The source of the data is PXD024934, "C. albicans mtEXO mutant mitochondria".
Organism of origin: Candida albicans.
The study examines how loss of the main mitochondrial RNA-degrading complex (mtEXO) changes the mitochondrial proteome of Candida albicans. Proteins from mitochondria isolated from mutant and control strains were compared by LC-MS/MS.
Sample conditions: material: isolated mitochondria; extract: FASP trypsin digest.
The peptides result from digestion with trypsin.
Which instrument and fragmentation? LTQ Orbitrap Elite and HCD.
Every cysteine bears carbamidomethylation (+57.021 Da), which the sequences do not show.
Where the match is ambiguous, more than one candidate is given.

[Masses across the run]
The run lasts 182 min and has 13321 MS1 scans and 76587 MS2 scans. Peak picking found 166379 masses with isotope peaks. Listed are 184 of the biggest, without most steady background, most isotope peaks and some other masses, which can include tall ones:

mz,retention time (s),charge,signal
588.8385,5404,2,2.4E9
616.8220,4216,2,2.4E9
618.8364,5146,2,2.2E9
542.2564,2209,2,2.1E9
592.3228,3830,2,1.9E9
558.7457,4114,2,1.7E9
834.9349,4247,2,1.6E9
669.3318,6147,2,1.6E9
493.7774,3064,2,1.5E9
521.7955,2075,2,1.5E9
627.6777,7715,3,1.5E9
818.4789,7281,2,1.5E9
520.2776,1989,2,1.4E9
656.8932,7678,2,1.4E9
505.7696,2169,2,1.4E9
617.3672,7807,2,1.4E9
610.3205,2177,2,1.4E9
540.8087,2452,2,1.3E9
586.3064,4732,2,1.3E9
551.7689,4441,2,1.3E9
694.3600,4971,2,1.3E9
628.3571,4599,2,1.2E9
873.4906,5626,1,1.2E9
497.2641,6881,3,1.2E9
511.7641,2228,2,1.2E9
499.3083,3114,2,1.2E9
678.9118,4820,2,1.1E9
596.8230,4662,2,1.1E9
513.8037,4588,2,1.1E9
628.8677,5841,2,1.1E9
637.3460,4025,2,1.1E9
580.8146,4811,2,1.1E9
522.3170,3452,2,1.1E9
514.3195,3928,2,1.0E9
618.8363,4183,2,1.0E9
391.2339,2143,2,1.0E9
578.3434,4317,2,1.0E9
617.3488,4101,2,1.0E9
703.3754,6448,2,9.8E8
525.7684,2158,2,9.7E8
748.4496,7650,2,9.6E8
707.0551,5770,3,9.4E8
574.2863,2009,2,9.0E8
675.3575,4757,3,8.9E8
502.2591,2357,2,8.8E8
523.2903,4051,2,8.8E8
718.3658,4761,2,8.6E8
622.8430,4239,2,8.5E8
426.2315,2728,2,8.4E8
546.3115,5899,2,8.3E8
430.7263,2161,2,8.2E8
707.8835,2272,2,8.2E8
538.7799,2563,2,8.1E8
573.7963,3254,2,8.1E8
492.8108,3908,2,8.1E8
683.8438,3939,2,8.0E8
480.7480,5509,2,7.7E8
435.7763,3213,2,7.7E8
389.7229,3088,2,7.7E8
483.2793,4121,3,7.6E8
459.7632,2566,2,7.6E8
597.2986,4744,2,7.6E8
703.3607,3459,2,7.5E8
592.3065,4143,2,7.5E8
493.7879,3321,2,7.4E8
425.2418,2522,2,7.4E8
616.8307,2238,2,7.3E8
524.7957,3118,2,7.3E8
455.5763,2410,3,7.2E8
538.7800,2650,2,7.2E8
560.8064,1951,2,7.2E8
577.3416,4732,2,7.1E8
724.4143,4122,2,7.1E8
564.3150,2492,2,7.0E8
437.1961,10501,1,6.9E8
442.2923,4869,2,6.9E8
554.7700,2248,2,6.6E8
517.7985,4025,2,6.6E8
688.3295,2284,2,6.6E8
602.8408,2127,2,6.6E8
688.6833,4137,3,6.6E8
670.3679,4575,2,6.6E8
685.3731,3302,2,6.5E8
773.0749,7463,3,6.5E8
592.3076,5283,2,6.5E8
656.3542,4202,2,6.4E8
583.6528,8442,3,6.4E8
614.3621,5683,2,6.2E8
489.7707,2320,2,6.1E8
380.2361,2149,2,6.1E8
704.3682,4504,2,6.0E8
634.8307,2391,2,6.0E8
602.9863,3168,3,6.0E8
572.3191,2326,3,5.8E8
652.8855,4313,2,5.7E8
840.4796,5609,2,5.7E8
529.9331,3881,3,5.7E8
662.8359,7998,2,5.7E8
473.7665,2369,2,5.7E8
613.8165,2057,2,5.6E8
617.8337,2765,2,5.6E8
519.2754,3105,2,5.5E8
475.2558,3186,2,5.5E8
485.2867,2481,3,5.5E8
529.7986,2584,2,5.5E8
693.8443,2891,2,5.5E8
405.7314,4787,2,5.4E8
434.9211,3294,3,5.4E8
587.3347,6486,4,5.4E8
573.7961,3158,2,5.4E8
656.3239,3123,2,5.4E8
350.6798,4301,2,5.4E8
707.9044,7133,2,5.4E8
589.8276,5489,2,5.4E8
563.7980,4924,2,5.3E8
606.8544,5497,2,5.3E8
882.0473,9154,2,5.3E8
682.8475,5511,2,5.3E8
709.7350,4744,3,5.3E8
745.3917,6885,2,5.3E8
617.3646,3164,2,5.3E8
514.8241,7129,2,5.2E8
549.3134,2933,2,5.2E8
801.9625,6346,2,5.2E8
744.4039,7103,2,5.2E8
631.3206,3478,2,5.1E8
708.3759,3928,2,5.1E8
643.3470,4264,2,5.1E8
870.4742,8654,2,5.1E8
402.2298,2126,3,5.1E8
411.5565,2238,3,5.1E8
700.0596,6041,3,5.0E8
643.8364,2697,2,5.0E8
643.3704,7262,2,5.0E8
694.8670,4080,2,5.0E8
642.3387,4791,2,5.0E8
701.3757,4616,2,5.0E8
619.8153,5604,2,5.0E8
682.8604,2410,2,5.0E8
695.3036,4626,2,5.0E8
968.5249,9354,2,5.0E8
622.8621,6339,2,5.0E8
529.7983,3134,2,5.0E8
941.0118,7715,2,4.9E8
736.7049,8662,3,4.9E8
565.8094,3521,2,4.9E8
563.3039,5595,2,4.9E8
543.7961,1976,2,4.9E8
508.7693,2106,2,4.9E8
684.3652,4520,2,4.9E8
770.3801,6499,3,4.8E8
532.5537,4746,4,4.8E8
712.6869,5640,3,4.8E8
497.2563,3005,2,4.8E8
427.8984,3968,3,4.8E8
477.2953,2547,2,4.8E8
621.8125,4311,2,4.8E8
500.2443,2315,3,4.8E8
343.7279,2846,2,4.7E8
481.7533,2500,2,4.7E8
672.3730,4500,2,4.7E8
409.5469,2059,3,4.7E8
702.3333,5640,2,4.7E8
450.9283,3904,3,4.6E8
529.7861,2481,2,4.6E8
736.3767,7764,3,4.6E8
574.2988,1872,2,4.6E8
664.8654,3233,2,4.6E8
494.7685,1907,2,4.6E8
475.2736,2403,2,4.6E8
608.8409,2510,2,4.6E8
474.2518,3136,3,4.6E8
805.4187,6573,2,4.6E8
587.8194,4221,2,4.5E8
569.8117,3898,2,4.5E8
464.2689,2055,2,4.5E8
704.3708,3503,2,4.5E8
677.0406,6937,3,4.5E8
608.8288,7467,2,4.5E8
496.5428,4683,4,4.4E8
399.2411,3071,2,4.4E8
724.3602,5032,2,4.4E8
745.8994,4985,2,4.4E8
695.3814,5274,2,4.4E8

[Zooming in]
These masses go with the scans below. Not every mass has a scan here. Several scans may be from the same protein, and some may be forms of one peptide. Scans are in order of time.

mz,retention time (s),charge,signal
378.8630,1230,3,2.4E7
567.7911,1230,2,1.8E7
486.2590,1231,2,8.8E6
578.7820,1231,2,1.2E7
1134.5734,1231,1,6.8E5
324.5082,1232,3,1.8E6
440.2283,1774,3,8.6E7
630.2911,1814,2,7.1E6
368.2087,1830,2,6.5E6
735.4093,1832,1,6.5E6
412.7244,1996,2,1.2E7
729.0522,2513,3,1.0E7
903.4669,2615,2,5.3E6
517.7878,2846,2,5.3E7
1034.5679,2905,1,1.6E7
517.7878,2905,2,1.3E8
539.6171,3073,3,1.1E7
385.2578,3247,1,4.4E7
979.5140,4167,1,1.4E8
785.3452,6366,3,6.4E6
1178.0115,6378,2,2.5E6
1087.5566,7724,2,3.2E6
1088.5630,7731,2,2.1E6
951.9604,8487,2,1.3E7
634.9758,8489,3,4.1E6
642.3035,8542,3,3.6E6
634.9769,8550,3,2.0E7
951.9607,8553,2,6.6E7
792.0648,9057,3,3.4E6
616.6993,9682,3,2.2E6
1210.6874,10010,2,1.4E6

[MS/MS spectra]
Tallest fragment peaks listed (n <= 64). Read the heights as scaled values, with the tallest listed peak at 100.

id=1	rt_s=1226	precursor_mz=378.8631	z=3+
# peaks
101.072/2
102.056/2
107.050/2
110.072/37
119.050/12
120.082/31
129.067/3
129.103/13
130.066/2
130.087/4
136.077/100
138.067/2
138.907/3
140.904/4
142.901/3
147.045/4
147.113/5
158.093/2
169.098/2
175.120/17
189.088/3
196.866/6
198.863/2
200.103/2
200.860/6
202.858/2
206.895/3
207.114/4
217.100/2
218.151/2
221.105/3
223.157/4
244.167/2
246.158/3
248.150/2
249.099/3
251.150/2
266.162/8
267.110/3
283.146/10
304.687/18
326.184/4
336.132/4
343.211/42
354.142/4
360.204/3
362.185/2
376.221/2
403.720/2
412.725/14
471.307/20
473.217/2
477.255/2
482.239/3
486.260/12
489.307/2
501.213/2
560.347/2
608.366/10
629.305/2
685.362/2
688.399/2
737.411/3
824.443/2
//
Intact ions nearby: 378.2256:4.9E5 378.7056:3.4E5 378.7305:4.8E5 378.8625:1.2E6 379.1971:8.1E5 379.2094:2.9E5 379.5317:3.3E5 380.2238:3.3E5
Putative IDs: {"YFSEHKPAR": "very high"}
Source protein: Isoleucine biosynthesis protein (MMD1, A0A1D8PDX5)
Fragment annotation: imm. E at 102.056 | imm. H at 110.072 | imm. F at 120.082 | imm. Y at 136.077 | y1-17 at 158.093 | internal PA at 169.098 | y1 at 175.120 | y2 at 246.158 | internal EH-18 at 249.099 | internal HK at 266.162 | internal EH at 267.110 | a2 at 283.146 | y5^2 at 304.687 | y3-17 at 326.184 | internal SEH-18 at 336.132 | y3 at 343.211 | internal SEH at 354.142 | y6-18^2 at 360.204 | y7-18^2 at 403.720 | y7^2 at 412.725 | y4 at 471.307 | y8-18^2 at 477.255 | internal SEHK at 482.239 | y8^2 at 486.260 | internal FSEH at 501.213 | y5 at 608.366 | y6 at 737.411 | y7 at 824.443

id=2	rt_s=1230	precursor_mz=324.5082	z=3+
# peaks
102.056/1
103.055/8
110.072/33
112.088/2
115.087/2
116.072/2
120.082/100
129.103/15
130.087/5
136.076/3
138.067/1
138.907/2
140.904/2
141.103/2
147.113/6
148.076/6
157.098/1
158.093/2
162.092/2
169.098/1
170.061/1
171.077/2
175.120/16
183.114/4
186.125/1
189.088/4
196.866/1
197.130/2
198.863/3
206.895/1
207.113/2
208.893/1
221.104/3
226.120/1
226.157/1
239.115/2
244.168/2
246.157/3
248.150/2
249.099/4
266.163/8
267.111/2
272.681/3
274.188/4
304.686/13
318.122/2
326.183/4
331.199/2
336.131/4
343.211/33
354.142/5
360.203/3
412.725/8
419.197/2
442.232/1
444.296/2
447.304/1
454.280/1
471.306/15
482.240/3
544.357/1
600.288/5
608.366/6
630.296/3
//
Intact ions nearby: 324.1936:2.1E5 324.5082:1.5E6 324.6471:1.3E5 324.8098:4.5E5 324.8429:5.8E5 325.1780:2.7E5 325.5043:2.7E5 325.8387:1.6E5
Relative to scan 1, this peptide measures about 163.06 Da lighter. The two peak together, so the shorter may have broken off the longer in the ion source. The peaks in common include scan 1's y1, y2, y3, y4, y5, y5^2 and y7^2.
Putative IDs: {"FSEHKPAR": "very high"}
Source protein: Isoleucine biosynthesis protein (MMD1, A0A1D8PDX5)
Fragment annotation: imm. E at 102.056 | imm. H at 110.072 | imm. R-17 at 112.088 | imm. F at 120.082 | internal PA-28 at 141.103 | y1-17 at 158.093 | internal PA at 169.098 | y1 at 175.120 | a2 at 207.113 | internal KP at 226.157 | internal EH-28 at 239.115 | y2 at 246.157 | internal EH-18 at 249.099 | internal HK at 266.163 | internal EH at 267.111 | y5^2 at 304.686 | y3-17 at 326.183 | internal SEH-18 at 336.131 | y3 at 343.211 | internal SEH at 354.142 | y6-18^2 at 360.203 | y7^2 at 412.725 | y4-17 at 454.280 | y4 at 471.306 | internal SEHK at 482.240 | y5 at 608.366

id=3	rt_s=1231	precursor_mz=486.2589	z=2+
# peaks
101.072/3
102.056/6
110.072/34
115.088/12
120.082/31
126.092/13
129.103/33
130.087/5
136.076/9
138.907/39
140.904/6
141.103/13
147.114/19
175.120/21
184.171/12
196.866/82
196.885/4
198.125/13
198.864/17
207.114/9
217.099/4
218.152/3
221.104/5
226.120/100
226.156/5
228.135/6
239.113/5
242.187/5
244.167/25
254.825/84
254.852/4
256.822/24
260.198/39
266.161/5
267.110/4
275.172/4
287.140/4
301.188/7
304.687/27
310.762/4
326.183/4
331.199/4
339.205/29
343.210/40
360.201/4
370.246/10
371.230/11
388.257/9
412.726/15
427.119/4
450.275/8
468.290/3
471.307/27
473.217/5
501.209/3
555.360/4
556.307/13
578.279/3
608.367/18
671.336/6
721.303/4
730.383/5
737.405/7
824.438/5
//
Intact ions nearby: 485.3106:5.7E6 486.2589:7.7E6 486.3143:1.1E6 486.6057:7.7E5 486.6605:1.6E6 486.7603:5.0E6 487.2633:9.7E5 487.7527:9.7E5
The same neutral mass as scan 2, at another charge and at about the same time. The peaks in common include scan 2's y1, y3, y4, y5, y5^2 and y7^2.
Putative IDs: {"FSEHKPAR": "very high"}
Source protein: Isoleucine biosynthesis protein (MMD1, A0A1D8PDX5)
Fragment annotation: imm. E at 102.056 | imm. H at 110.072 | imm. F at 120.082 | y1 at 175.120 | a2 at 207.114 | b2-18 at 217.099 | y5^2 at 304.687 | y3-17 at 326.183 | y3 at 343.210 | y6-18^2 at 360.201 | y7^2 at 412.726 | y4 at 471.307 | a4 at 473.217 | b4 at 501.209 | y5 at 608.367 | y6 at 737.405 | y7 at 824.438

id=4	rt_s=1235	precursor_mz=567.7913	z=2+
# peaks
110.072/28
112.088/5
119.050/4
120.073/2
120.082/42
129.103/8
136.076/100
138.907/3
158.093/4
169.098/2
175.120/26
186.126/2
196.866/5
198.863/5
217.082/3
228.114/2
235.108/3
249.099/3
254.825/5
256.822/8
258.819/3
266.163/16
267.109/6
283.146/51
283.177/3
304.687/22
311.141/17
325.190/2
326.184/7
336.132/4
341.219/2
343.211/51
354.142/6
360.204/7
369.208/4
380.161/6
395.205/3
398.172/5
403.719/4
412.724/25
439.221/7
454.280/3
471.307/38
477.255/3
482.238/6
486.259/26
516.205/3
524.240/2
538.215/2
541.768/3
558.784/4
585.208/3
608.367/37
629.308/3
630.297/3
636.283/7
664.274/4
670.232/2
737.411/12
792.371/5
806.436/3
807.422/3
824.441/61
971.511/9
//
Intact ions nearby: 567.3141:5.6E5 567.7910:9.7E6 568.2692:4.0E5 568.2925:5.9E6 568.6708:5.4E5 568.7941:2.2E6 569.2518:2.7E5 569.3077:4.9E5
The same neutral mass as scan 1, at another charge and at about the same time. Recurring here: that scan's y3, y4, y5, y5^2, y6, y7, y7^2 and y8^2.
Putative IDs: {"YFSEHKPAR": "very high"}
Source protein: Isoleucine biosynthesis protein (MMD1, A0A1D8PDX5)
Fragment annotation: imm. H at 110.072 | imm. R-17 at 112.088 | imm. F at 120.082 | imm. Y at 136.076 | y1-17 at 158.093 | internal PA at 169.098 | y1 at 175.120 | internal SE at 217.082 | internal FS at 235.108 | internal EH-18 at 249.099 | internal HK at 266.163 | internal EH at 267.109 | a2 at 283.146 | y5^2 at 304.687 | b2 at 311.141 | y3-17 at 326.184 | internal SEH-18 at 336.132 | y3 at 343.211 | internal SEH at 354.142 | y6-18^2 at 360.204 | y6^2 at 369.208 | b3-18 at 380.161 | internal EHK at 395.205 | b3 at 398.172 | y7-18^2 at 403.719 | y7^2 at 412.724 | y4-17 at 454.280 | y4 at 471.307 | y8-18^2 at 477.255 | internal SEHK at 482.238 | y8^2 at 486.259 | precursor-18^2 at 558.784 | y5 at 608.367 | a5 at 636.283 | b5 at 664.274 | y6 at 737.411 | b6 at 792.371 | y7-18 at 806.436 | y7-17 at 807.422 | y7 at 824.441 | y8 at 971.511

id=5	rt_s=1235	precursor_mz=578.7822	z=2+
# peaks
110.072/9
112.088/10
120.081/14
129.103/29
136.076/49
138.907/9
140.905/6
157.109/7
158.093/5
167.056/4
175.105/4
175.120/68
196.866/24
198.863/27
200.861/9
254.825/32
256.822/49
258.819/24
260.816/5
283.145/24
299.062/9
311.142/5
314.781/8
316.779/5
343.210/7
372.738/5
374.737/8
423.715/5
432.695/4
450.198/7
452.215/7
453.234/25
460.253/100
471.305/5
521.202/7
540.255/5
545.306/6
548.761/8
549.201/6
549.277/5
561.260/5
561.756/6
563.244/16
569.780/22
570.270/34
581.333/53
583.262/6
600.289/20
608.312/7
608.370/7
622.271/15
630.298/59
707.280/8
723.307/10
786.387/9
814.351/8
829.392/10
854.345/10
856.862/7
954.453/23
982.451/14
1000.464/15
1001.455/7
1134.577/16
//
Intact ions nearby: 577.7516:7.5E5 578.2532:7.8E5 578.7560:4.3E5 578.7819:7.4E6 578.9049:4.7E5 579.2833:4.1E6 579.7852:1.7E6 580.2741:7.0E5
Against scan 4, this peptide measures about 21.98 Da heavier. The peaks in common include that scan's b2, y1, y3, y4 and y5. Moved by the same mass, divided by the ion's charge: that scan's b6 to 814.351, y7^2 to 423.715.
Putative IDs: {"YFSEHKPAR with a sodium ion in place of a proton (+21.982 Da); the site is not settled": "high"}
Source protein: Isoleucine biosynthesis protein (MMD1, A0A1D8PDX5)
Fragment annotation: imm. H at 110.072 | imm. R-17 at 112.088 | imm. F at 120.081 | imm. Y at 136.076 | y1-18 at 157.109 | y1-17 at 158.093 | y1 at 175.120 | a2 at 283.145 | b2 at 311.142 | y3 at 343.210 | y7^2 at 423.715 | y4 at 471.305 | a4 at 521.202 | b4 at 549.201 | precursor-18^2 at 569.780 | precursor-17^2 at 570.270 | y5 at 608.370 | b6 at 814.351 | y7-17 at 829.392 | a8 at 954.453 | b8 at 982.451

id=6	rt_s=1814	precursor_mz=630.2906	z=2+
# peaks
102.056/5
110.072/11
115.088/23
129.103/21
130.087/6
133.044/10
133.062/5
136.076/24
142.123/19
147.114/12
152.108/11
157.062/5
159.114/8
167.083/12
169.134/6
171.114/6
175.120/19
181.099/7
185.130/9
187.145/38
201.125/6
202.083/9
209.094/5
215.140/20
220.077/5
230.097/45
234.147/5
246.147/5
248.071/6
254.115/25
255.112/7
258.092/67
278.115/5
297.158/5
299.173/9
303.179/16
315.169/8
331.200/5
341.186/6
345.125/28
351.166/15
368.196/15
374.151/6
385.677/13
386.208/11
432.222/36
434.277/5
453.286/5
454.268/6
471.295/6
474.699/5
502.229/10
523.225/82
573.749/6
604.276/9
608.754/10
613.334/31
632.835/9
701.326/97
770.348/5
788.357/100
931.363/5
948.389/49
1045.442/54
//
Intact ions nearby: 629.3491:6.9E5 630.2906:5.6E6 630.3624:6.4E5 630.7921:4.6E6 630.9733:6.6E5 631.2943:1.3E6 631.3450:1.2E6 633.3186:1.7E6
Putative IDs: {"LTPCSPGDEGAR": "very high"}
Source protein: Vacuolar protein sorting-associated protein 4 (VPS4, Q5AG40)
Fragment annotation: imm. E at 102.056 | imm. C(cam) at 133.044 | y1 at 175.120 | a2 at 187.145 | b2 at 215.140 | internal CS-28 at 220.077 | internal PC-28 at 230.097 | internal CS at 248.071 | internal PC at 258.092 | y3 at 303.179 | internal PCS at 345.125 | y7^2 at 351.166 | y8-18^2 at 385.677 | y4 at 432.222 | y9^2 at 474.699 | y10^2 at 523.225 | y11^2 at 573.749 | y6 at 604.276 | y7 at 701.326 | y8-18 at 770.348 | y8 at 788.357 | y9-17 at 931.363 | y9 at 948.389 | y10 at 1045.442

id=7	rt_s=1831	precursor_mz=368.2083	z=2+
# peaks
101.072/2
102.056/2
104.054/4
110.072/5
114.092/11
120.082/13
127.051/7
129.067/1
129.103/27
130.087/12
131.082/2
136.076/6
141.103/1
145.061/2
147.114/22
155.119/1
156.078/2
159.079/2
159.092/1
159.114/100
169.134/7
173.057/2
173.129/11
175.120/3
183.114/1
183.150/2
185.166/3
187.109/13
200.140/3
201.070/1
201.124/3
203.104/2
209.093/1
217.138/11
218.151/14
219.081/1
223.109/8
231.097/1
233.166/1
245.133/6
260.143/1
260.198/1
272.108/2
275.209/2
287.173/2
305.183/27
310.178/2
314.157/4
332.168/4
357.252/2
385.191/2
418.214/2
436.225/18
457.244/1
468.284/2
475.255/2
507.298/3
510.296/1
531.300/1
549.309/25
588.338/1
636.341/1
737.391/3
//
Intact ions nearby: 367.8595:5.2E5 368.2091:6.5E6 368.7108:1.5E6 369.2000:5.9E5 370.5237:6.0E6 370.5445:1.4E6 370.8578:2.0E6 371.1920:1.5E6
Putative IDs: {"SVIMSAK": "very high"}
Source protein: Isoleucine biosynthesis protein (MMD1, A0A1D8PDX5)
Fragment annotation: imm. M at 104.054 | y1-18 at 129.103 | y1-17 at 130.087 | internal SA-28 at 131.082 | y1 at 147.114 | internal SA at 159.079 | a2 at 159.114 | b2 at 187.109 | y2-18 at 200.140 | internal MS-18 at 201.070 | y2-17 at 201.124 | internal IM-28 at 217.138 | y2 at 218.151 | internal MS at 219.081 | internal IM at 245.133 | y3-18 at 287.173 | y3 at 305.183 | internal IMS-18 at 314.157 | internal IMS at 332.168 | y4-18 at 418.214 | y4 at 436.225 | y5-18 at 531.300 | y5 at 549.309

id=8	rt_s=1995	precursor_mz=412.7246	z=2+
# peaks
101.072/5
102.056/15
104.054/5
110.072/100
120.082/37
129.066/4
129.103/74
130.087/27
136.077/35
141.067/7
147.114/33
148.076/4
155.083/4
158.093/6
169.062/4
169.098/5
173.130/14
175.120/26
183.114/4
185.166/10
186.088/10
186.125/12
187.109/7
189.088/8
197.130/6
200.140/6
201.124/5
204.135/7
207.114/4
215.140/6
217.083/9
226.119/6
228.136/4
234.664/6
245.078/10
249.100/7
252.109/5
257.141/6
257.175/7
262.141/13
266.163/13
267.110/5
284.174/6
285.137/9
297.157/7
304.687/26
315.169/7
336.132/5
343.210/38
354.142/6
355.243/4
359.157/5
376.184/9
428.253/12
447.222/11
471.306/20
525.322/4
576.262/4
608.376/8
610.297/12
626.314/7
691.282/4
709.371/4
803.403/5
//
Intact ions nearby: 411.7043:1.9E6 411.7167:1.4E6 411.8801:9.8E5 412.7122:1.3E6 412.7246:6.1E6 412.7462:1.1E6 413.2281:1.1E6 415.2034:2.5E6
Against scan 2, the neutral mass is about 147.07 Da lighter. Recurring here: that scan's y1, y3, y4 and y5^2.
Putative IDs: {"SEHKPAR": "high"}
Source protein: Isoleucine biosynthesis protein (MMD1, A0A1D8PDX5)
Fragment annotation: imm. E at 102.056 | imm. H at 110.072 | y1-17 at 158.093 | y1 at 175.120 | a2 at 189.088 | b2 at 217.083 | y5^2 at 304.687 | b3-18 at 336.132 | y3 at 343.210 | b3 at 354.142 | y4 at 471.306

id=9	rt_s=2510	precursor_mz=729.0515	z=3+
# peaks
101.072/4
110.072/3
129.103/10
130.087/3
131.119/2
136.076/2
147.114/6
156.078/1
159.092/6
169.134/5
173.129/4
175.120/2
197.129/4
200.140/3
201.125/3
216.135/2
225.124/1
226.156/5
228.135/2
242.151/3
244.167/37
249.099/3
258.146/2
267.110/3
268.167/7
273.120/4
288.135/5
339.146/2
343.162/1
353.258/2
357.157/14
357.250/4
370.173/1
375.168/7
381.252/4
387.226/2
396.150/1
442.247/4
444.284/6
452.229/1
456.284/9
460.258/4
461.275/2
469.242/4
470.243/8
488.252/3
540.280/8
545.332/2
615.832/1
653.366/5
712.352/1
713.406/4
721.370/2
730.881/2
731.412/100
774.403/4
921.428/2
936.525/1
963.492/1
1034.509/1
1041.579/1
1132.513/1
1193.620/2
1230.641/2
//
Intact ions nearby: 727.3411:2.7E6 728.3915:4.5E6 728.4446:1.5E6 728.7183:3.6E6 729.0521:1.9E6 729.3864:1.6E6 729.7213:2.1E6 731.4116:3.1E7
Putative IDs: {"IQQATHFKPVIDETDGKEK selected as M+1": "high"}
Source protein: Vacuolar protein sorting-associated protein 4 (VPS4, Q5AG40)
Fragment annotation: imm. Q at 101.072 | imm. H at 110.072 | y1-18 at 129.103 | y1-17 at 130.087 | y1 at 147.114 | b2-17 at 225.124 | b2 at 242.151 | y2-18 at 258.146 | y3-17 at 387.226 | y4 at 461.275 | y8 at 921.428 | b8-18 at 936.525 | y17-17^2 at 963.492 | y9 at 1034.509 | y11 at 1230.641

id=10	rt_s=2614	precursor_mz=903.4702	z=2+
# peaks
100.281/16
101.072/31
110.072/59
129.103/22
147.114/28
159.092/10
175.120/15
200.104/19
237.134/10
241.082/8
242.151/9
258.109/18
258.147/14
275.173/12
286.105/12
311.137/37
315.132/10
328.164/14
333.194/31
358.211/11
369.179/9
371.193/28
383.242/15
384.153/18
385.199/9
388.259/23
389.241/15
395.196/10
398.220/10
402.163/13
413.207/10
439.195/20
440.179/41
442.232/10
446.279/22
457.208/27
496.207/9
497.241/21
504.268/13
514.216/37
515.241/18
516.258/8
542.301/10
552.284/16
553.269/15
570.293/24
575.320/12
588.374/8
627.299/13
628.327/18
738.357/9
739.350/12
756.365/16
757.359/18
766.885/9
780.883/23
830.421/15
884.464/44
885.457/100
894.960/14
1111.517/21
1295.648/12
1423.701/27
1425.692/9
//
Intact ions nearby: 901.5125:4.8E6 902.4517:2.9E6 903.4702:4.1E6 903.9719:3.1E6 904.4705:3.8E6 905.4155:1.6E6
Putative IDs: {"NNRPTVNEADIAQHVK": "high"}
Source protein: Vacuolar protein sorting-associated protein 4 (VPS4, Q5AG40)
Fragment annotation: imm. Q at 101.072 | imm. H at 110.072 | y1-18 at 129.103 | y1 at 147.114 | y3 at 383.242 | b3 at 385.199 | b14^2 at 780.883 | b15^2 at 830.421 | precursor-17^2 at 894.960 | b10 at 1111.517 | b12 at 1295.648 | b13 at 1423.701

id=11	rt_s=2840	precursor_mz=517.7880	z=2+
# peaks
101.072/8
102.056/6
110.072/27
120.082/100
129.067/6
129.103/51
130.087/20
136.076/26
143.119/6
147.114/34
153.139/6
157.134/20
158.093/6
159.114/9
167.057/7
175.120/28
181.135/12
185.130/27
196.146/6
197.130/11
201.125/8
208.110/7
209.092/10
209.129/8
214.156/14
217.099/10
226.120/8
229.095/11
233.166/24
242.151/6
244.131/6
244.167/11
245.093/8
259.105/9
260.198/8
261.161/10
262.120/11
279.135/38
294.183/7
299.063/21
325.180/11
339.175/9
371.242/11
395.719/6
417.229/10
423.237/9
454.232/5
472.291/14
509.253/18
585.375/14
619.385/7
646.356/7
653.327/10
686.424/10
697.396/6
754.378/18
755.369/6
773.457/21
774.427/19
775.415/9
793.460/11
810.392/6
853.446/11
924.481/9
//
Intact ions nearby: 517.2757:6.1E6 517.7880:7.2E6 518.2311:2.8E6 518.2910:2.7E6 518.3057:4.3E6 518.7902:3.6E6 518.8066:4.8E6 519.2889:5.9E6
Putative IDs: {"FNSTITPVR": "very high"}
Source protein: Isoleucine biosynthesis protein (MMD1, A0A1D8PDX5)
Fragment annotation: imm. F at 120.082 | y1-17 at 158.093 | y1 at 175.120 | b2-17 at 245.093 | b2 at 262.120 | y3 at 371.242 | y4 at 472.291 | y5 at 585.375 | y6 at 686.424 | y7 at 773.457

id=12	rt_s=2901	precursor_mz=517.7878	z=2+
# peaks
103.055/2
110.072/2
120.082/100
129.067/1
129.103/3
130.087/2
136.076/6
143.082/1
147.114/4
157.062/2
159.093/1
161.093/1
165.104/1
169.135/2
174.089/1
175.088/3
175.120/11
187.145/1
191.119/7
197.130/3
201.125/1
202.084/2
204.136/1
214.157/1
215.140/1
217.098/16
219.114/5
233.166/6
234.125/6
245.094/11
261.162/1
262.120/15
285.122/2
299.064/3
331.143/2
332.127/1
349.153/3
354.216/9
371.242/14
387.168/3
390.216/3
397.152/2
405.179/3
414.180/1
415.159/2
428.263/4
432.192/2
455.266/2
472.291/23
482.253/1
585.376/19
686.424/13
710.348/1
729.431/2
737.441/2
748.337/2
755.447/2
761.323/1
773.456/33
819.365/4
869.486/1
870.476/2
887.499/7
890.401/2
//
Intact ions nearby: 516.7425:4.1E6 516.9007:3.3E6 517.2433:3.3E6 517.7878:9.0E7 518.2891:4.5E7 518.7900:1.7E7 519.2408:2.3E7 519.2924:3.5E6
The same precursor as scan 11. The peaks in common include that scan's b2, y1, y3, y4, y5, y6 and y7.
Putative IDs: {"FNSTITPVR": "very high"}
Source protein: Isoleucine biosynthesis protein (MMD1, A0A1D8PDX5)
Fragment annotation: imm. F at 120.082 | internal PV-28 at 169.135 | internal NS-28 at 174.089 | y1 at 175.120 | internal TI-28 at 187.145 | internal PV at 197.130 | internal NS at 202.084 | internal TI at 215.140 | a2 at 234.125 | b2-17 at 245.094 | b2 at 262.120 | b3-18 at 331.143 | b3-17 at 332.127 | b3 at 349.153 | y3-17 at 354.216 | y3 at 371.242 | b4-18 at 432.192 | y4-17 at 455.266 | y4 at 472.291 | y5 at 585.376 | y6 at 686.424 | y7-18 at 755.447 | y7 at 773.456 | y8-18 at 869.486 | y8-17 at 870.476 | y8 at 887.499

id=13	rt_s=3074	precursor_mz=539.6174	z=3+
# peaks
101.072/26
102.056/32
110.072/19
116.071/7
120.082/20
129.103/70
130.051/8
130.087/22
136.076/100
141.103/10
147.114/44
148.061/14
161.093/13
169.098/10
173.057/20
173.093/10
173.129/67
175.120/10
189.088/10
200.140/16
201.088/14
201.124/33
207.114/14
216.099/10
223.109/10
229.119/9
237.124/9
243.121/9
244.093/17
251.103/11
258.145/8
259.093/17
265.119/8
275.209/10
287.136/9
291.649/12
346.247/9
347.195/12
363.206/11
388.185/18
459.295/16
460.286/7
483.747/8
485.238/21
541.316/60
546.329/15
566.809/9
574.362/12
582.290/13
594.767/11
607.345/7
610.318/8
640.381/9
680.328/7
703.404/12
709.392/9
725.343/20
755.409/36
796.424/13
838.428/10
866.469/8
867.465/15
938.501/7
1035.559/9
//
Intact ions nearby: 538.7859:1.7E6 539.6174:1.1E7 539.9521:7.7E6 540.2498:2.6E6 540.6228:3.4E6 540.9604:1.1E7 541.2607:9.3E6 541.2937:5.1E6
Putative IDs: {"TSQAPPPAASYSQAIK": "very high"}
Source protein: Isoleucine biosynthesis protein (MMD1, A0A1D8PDX5)
Fragment annotation: imm. Q at 101.072 | y1-18 at 129.103 | y1-17 at 130.087 | imm. Y at 136.076 | y1 at 147.114 | a2 at 161.093 | b2 at 189.088 | internal SQA at 287.136 | internal APPP at 363.206 | b4 at 388.185 | y4 at 459.295 | b5 at 485.238 | y5 at 546.329 | y11^2 at 566.809 | b6 at 582.290 | y6 at 709.392 | y7 at 796.424 | y8 at 867.465 | y9 at 938.501 | y10 at 1035.559

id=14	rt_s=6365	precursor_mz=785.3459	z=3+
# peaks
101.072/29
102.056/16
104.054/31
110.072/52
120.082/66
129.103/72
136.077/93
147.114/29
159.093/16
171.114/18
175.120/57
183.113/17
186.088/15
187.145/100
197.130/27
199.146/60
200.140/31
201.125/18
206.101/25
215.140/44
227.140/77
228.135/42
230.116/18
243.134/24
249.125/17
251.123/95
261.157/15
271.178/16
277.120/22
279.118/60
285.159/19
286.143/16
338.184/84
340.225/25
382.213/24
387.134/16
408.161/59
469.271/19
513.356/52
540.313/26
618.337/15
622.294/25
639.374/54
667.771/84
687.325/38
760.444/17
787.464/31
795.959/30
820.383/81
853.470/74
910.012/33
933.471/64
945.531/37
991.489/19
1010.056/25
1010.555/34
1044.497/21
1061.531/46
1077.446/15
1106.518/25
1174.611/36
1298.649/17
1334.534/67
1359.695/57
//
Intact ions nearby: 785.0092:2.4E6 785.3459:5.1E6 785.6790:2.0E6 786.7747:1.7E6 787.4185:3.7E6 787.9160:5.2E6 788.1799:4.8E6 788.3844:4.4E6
Putative IDs: {"MFEINIGDVPCECTPHDYR selected as M+1": "high"}
Source protein: Vacuolar protein sorting-associated protein 4 (VPS4, Q5AG40)
Fragment annotation: imm. E at 102.056 | imm. M at 104.054 | imm. H at 110.072 | imm. F at 120.082 | imm. Y at 136.077 | y1 at 175.120 | a2 at 251.123 | b2 at 279.118 | internal NIG at 285.159 | internal IGD at 286.143 | y2 at 338.184 | internal PCE at 387.134 | b3 at 408.161 | y10^2 at 667.771 | y5 at 687.325 | y8 at 1077.446 | y10 at 1334.534

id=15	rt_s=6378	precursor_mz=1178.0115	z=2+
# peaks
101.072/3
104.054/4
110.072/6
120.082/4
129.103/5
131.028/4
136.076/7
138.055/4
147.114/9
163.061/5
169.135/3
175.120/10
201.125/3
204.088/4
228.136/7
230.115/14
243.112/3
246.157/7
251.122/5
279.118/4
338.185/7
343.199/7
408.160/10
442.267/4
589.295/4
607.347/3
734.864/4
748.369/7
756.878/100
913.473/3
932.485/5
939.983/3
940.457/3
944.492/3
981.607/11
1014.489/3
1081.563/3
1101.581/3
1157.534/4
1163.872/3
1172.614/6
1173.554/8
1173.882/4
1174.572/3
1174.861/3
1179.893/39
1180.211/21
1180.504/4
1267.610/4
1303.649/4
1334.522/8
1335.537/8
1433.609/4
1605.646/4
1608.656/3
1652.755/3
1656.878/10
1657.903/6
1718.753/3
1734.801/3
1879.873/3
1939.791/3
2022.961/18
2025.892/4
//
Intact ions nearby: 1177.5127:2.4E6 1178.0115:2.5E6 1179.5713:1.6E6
Putative IDs: {"MFEINIGDVPCECTPHDYR selected as M+2": "moderate"}
Source protein: Vacuolar protein sorting-associated protein 4 (VPS4, Q5AG40), if the peptide is right
Fragment annotation: imm. M at 104.054 | imm. H at 110.072 | imm. F at 120.082 | imm. Y at 136.076 | y1 at 175.120 | a2 at 251.122 | b2 at 279.118 | y2 at 338.185 | b3 at 408.160 | b6 at 748.369 | y10 at 1334.522 | y10 M+1 at 1335.537 | y11 at 1433.609 | y13 at 1605.646 | y14 at 1718.753

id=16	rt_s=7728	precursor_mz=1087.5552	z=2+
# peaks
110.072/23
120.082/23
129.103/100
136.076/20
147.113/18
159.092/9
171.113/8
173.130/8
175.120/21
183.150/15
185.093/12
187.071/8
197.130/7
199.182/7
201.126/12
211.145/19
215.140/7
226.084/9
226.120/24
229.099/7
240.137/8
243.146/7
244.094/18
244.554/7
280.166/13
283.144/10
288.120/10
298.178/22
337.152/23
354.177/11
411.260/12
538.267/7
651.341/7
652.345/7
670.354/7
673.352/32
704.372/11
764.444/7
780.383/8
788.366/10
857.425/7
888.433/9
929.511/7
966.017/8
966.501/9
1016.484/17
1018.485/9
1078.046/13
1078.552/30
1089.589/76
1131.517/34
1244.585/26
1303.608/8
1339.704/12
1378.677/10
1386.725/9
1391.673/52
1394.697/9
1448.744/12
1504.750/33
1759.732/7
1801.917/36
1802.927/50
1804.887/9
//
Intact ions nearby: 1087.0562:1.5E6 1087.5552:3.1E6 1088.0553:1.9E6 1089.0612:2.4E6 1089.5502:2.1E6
Putative IDs: {"ENKPSIIFIDEVDALCGPR selected as M+1": "very high"}
Source protein: Vacuolar protein sorting-associated protein 4 (VPS4, Q5AG40)
Fragment annotation: imm. F at 120.082 | y1 at 175.120 | b2-18 at 226.084 | b2 at 244.094 | internal PSI-18 at 280.166 | internal PSI at 298.178 | b3-18 at 354.177 | internal PSII at 411.260 | b5-18 at 538.267 | b6-18 at 651.341 | b6-18 M+1 at 652.345 | y6 at 673.352 | y7 at 788.366 | b8 at 929.511 | y9 at 1016.484 | precursor-18^2 at 1078.046 | precursor-17^2 at 1078.552 | y10 at 1131.517 | y11 at 1244.585 | y12 at 1391.673 | y13 at 1504.750 | y16 at 1801.917 | y16 M+1 at 1802.927

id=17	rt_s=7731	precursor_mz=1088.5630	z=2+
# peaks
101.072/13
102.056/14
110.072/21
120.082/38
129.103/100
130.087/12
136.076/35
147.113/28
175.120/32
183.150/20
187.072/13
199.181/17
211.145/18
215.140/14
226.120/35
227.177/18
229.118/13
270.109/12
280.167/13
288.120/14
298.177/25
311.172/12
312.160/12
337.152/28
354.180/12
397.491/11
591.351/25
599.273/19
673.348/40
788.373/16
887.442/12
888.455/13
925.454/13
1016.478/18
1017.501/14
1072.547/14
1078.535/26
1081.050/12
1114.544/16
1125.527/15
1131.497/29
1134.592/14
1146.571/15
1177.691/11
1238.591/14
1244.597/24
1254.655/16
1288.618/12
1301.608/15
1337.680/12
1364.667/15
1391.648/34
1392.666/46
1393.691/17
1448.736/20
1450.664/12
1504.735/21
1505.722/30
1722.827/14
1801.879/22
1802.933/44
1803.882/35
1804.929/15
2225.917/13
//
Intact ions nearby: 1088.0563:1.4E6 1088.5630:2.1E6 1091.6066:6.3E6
Putative IDs: {"ENKPSIIFIDEVDALCGPR selected as M+3": "very high"}
Source protein: Vacuolar protein sorting-associated protein 4 (VPS4, Q5AG40)
Fragment annotation: a1 at 102.056 | imm. F at 120.082 | y1 at 175.120 | internal PSI-18 at 280.167 | internal PSI at 298.177 | b3-18 at 354.180 | y6 at 673.348 | y7 at 788.373 | y8 at 887.442 | y9 at 1016.478 | precursor-17^2 at 1078.535 | y10 at 1131.497 | y11 at 1244.597 | y12 at 1391.648 | y13 at 1504.735

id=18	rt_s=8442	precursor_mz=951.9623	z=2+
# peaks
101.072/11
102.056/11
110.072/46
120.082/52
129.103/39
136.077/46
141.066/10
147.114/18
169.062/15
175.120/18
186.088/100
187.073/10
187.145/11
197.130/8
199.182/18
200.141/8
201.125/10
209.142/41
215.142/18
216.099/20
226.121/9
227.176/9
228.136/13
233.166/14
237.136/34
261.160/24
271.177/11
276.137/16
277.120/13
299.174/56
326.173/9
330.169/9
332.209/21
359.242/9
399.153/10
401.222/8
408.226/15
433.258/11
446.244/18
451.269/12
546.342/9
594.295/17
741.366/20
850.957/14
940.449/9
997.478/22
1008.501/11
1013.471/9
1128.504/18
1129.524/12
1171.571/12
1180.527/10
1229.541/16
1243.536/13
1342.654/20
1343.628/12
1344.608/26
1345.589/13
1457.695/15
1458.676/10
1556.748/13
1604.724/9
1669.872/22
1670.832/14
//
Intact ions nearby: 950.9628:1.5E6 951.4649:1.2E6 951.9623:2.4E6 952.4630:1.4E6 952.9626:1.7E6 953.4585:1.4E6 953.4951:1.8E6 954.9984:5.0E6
Putative IDs: {"ANIFLTDMGAQFGEFNK": "very high"}
Source protein: Isoleucine biosynthesis protein (MMD1, A0A1D8PDX5)
Fragment annotation: imm. Q at 101.072 | imm. E at 102.056 | imm. F at 120.082 | y1-18 at 129.103 | y1 at 147.114 | b2-17 at 169.062 | b2 at 186.088 | y2 at 261.160 | a3 at 271.177 | b3 at 299.174 | internal LTD at 330.169 | y3 at 408.226 | b4 at 446.244 | y5 at 594.295 | y6 at 741.366 | y8 at 940.449 | y9 at 997.478 | y10 at 1128.504 | y11 at 1243.536 | y12 at 1344.608 | y13 at 1457.695 | y14 at 1604.724

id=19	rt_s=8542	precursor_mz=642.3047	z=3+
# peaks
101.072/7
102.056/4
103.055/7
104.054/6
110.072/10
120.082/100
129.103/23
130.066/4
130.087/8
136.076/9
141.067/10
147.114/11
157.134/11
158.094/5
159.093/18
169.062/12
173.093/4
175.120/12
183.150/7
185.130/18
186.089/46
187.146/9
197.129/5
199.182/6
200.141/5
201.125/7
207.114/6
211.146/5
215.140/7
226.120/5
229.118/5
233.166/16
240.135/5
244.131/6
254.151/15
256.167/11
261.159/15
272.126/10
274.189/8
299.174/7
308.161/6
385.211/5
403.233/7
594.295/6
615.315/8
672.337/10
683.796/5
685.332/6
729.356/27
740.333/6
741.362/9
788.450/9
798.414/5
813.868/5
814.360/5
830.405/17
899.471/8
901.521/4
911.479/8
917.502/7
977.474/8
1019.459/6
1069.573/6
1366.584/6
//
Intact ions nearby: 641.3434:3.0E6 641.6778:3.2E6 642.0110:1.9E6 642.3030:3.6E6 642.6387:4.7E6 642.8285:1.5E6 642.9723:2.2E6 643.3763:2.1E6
Putative IDs: none found

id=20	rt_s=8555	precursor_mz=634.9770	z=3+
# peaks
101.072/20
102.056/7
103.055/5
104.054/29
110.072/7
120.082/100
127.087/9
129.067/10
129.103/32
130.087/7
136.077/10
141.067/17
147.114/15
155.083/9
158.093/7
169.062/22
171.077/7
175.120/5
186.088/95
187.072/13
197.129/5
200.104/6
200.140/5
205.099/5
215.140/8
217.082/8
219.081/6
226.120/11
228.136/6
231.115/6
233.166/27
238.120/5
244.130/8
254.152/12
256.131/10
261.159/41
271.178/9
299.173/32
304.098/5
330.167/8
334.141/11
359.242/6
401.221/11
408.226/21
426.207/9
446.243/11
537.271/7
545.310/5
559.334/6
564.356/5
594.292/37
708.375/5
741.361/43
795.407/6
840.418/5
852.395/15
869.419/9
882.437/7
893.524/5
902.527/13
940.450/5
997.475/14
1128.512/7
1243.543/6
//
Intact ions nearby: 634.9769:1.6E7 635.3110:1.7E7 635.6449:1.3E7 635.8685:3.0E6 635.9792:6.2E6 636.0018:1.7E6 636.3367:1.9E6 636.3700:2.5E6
Same neutral mass as scan 18, at another charge, but 2 min later. The peaks in common include that scan's y2, y3, y5, y6, y8, y9, y10 and y11.
Putative IDs: {"ANIFLTDMGAQFGEFNK": "very high"}
Source protein: Isoleucine biosynthesis protein (MMD1, A0A1D8PDX5)
Fragment annotation: imm. Q at 101.072 | imm. E at 102.056 | imm. M at 104.054 | imm. F at 120.082 | internal GA at 129.067 | y1-18 at 129.103 | y1-17 at 130.087 | y1 at 147.114 | a2 at 158.093 | b2-17 at 169.062 | b2 at 186.088 | internal GE at 187.072 | internal LT-18 at 197.129 | internal AQ at 200.104 | internal NI-28 at 200.140 | internal FG at 205.099 | internal LT at 215.140 | internal TD at 217.082 | internal NI at 228.136 | y2-17 at 244.130 | y2 at 261.159 | a3 at 271.178 | b3 at 299.173 | internal DMG at 304.098 | internal LTD at 330.167 | internal FGE at 334.141 | y3 at 408.226 | y7-18^2 at 426.207 | b4 at 446.243 | y4 at 537.271 | y5 at 594.292 | y6 at 741.361 | y7-17 at 852.395 | y7 at 869.419 | y8 at 940.450 | y9 at 997.475 | y10 at 1128.512 | y11 at 1243.543

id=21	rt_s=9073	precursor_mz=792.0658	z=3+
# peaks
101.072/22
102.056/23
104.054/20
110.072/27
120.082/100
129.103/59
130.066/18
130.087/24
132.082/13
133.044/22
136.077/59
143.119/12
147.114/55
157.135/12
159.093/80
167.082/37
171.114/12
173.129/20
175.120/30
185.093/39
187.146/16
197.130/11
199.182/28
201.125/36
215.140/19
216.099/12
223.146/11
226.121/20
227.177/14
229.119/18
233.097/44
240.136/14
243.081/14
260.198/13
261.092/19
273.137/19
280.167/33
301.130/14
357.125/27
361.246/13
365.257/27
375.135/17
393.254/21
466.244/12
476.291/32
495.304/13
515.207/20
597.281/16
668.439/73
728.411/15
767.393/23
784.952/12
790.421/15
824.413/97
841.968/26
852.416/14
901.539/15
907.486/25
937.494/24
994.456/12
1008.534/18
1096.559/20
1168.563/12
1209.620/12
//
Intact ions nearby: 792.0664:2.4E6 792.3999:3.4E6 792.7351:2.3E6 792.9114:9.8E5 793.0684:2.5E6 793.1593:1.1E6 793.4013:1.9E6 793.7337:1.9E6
Putative IDs: {"EMNWMDLATDELKEPPLTIK": "high"}
Source protein: Vacuolar protein sorting-associated protein 4 (VPS4, Q5AG40)
Fragment annotation: a1 at 102.056 | imm. M at 104.054 | y1-18 at 129.103 | y1-17 at 130.087 | y1 at 147.114 | imm. W at 159.093 | a2 at 233.097 | b2-18 at 243.081 | y2 at 260.198 | b2 at 261.092 | b3-18 at 357.125 | y3 at 361.246 | b3 at 375.135 | y6 at 668.439 | y15^2 at 841.968 | y16^2 at 907.486

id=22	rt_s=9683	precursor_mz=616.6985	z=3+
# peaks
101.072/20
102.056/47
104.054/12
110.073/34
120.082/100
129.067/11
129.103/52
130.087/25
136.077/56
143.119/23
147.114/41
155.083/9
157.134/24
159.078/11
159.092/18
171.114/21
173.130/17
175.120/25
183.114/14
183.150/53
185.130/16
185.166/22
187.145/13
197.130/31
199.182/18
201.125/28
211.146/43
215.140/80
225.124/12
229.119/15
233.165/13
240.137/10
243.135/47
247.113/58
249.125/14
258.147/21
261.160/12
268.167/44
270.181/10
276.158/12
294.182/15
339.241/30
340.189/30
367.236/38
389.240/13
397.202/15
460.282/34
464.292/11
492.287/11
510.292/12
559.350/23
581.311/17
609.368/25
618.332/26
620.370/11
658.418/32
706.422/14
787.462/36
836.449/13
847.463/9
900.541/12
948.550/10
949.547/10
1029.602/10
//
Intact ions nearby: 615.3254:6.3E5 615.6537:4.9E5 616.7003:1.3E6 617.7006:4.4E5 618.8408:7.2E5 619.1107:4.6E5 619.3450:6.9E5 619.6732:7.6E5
Putative IDs: {"ELPLGVPLEIEVVAIEK": "very high"}
Source protein: Isoleucine biosynthesis protein (MMD1, A0A1D8PDX5)
Fragment annotation: a1 at 102.056 | y1-18 at 129.103 | y1-17 at 130.087 | y1 at 147.114 | a2 at 215.140 | b2-18 at 225.124 | b2 at 243.135 | y2-18 at 258.147 | internal PLG at 268.167 | internal LGV at 270.181 | y2 at 276.158 | b3 at 340.189 | internal PLGV at 367.236 | y3 at 389.240 | y4 at 460.282 | internal PLGVP at 464.292 | b5-18 at 492.287 | b5 at 510.292 | y5 at 559.350 | b6 at 609.368 | y11^2 at 620.370 | y6 at 658.418 | b7 at 706.422 | y7 at 787.462 | y8 at 900.541 | b9 at 948.550 | b9 M+1 at 949.547 | y9 at 1029.602

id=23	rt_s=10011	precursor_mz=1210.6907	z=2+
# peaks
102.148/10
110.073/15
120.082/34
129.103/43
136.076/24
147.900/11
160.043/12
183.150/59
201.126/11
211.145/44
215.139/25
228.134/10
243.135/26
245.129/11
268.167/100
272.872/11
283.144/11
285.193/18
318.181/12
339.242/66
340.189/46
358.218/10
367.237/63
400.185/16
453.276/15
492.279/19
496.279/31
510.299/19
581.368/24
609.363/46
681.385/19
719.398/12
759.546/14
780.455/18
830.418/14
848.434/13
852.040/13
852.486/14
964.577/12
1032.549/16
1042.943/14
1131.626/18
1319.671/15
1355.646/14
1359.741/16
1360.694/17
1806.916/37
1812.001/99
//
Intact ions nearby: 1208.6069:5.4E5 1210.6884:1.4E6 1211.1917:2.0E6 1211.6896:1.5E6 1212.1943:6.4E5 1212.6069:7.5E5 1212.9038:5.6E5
Relative to scan 22, the neutral mass is about 572.29 Da heavier. Shared peaks include scan 22's b2, b3, b5 and b6. Shifted by that mass: that scan's y1 to 719.398 (y6 here), y2 to 848.434 (y7 here), y5 to 1131.626 (y10 here), y7 to 1359.741 (y12 here).
Putative IDs: {"ELPLGVPLEIEVVAIEKDDTKL": "high"}
Source protein: Isoleucine biosynthesis protein (MMD1, A0A1D8PDX5)
Fragment annotation: a2 at 215.139 | b2 at 243.135 | internal PLG at 268.167 | b3 at 340.189 | internal PLGV at 367.237 | b4 at 453.276 | b5-18 at 492.279 | b5 at 510.299 | a6 at 581.368 | b6 at 609.363 | internal PLEIEV at 681.385 | y6 at 719.398 | y7-18 at 830.418 | y7 at 848.434 | y9 at 1032.549 | y10 at 1131.626 | y12 at 1359.741 | y16 at 1812.001

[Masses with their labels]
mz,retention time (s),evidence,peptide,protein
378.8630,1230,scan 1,YFSEHKPAR,MMD1
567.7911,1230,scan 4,YFSEHKPAR,MMD1
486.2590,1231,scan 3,FSEHKPAR,MMD1
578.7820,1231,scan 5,YFSEHKPAR with a sodium ion in place of a proton (+21.982 Da) (unlocalised),MMD1
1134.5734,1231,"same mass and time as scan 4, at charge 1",YFSEHKPAR,MMD1
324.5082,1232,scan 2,FSEHKPAR,MMD1
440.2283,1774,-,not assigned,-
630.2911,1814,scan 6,LTPCSPGDEGAR,VPS4
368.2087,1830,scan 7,SVIMSAK,MMD1
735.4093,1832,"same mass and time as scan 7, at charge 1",SVIMSAK,MMD1
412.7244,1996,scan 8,SEHKPAR,MMD1
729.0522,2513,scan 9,IQQATHFKPVIDETDGKEK selected as M+1,VPS4
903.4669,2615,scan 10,NNRPTVNEADIAQHVK,VPS4
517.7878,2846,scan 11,FNSTITPVR,MMD1
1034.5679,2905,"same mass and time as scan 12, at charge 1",FNSTITPVR,MMD1
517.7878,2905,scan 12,FNSTITPVR,MMD1
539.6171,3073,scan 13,TSQAPPPAASYSQAIK,MMD1
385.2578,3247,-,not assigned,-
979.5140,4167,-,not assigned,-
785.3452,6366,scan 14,MFEINIGDVPCECTPHDYR selected as M+1,VPS4
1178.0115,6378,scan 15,MFEINIGDVPCECTPHDYR selected as M+2 (uncertain),"VPS4, if the peptide is right"
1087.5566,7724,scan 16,ENKPSIIFIDEVDALCGPR selected as M+1,VPS4
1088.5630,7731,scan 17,ENKPSIIFIDEVDALCGPR selected as M+3,VPS4
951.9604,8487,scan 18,ANIFLTDMGAQFGEFNK,MMD1
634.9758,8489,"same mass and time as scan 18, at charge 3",ANIFLTDMGAQFGEFNK,MMD1
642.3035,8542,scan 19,not assigned,-
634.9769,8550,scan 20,ANIFLTDMGAQFGEFNK,MMD1
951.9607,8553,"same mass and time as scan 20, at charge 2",ANIFLTDMGAQFGEFNK,MMD1
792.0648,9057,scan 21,EMNWMDLATDELKEPPLTIK,VPS4
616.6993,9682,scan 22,ELPLGVPLEIEVVAIEK,MMD1
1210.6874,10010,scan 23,ELPLGVPLEIEVVAIEKDDTKL,MMD1

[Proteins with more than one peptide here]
- Scans 1, 2, 3, 4, 5, 7, 8, 11, 12, 13, 18, 20, 22 and 23: 9 peptides of Isoleucine biosynthesis protein (MMD1, A0A1D8PDX5). These scans cover residues 13-19, 21-45, 99-115, 120-128 and 135-156 of its 156 residues.
- Scans 6, 9, 10, 14, 16, 17 and 21: 6 peptides of Vacuolar protein sorting-associated protein 4 (VPS4, Q5AG40). These scans cover residues 225-243, 309-327, 356-406 and 414-429 of its 439 residues. Scan 15 may belong here too.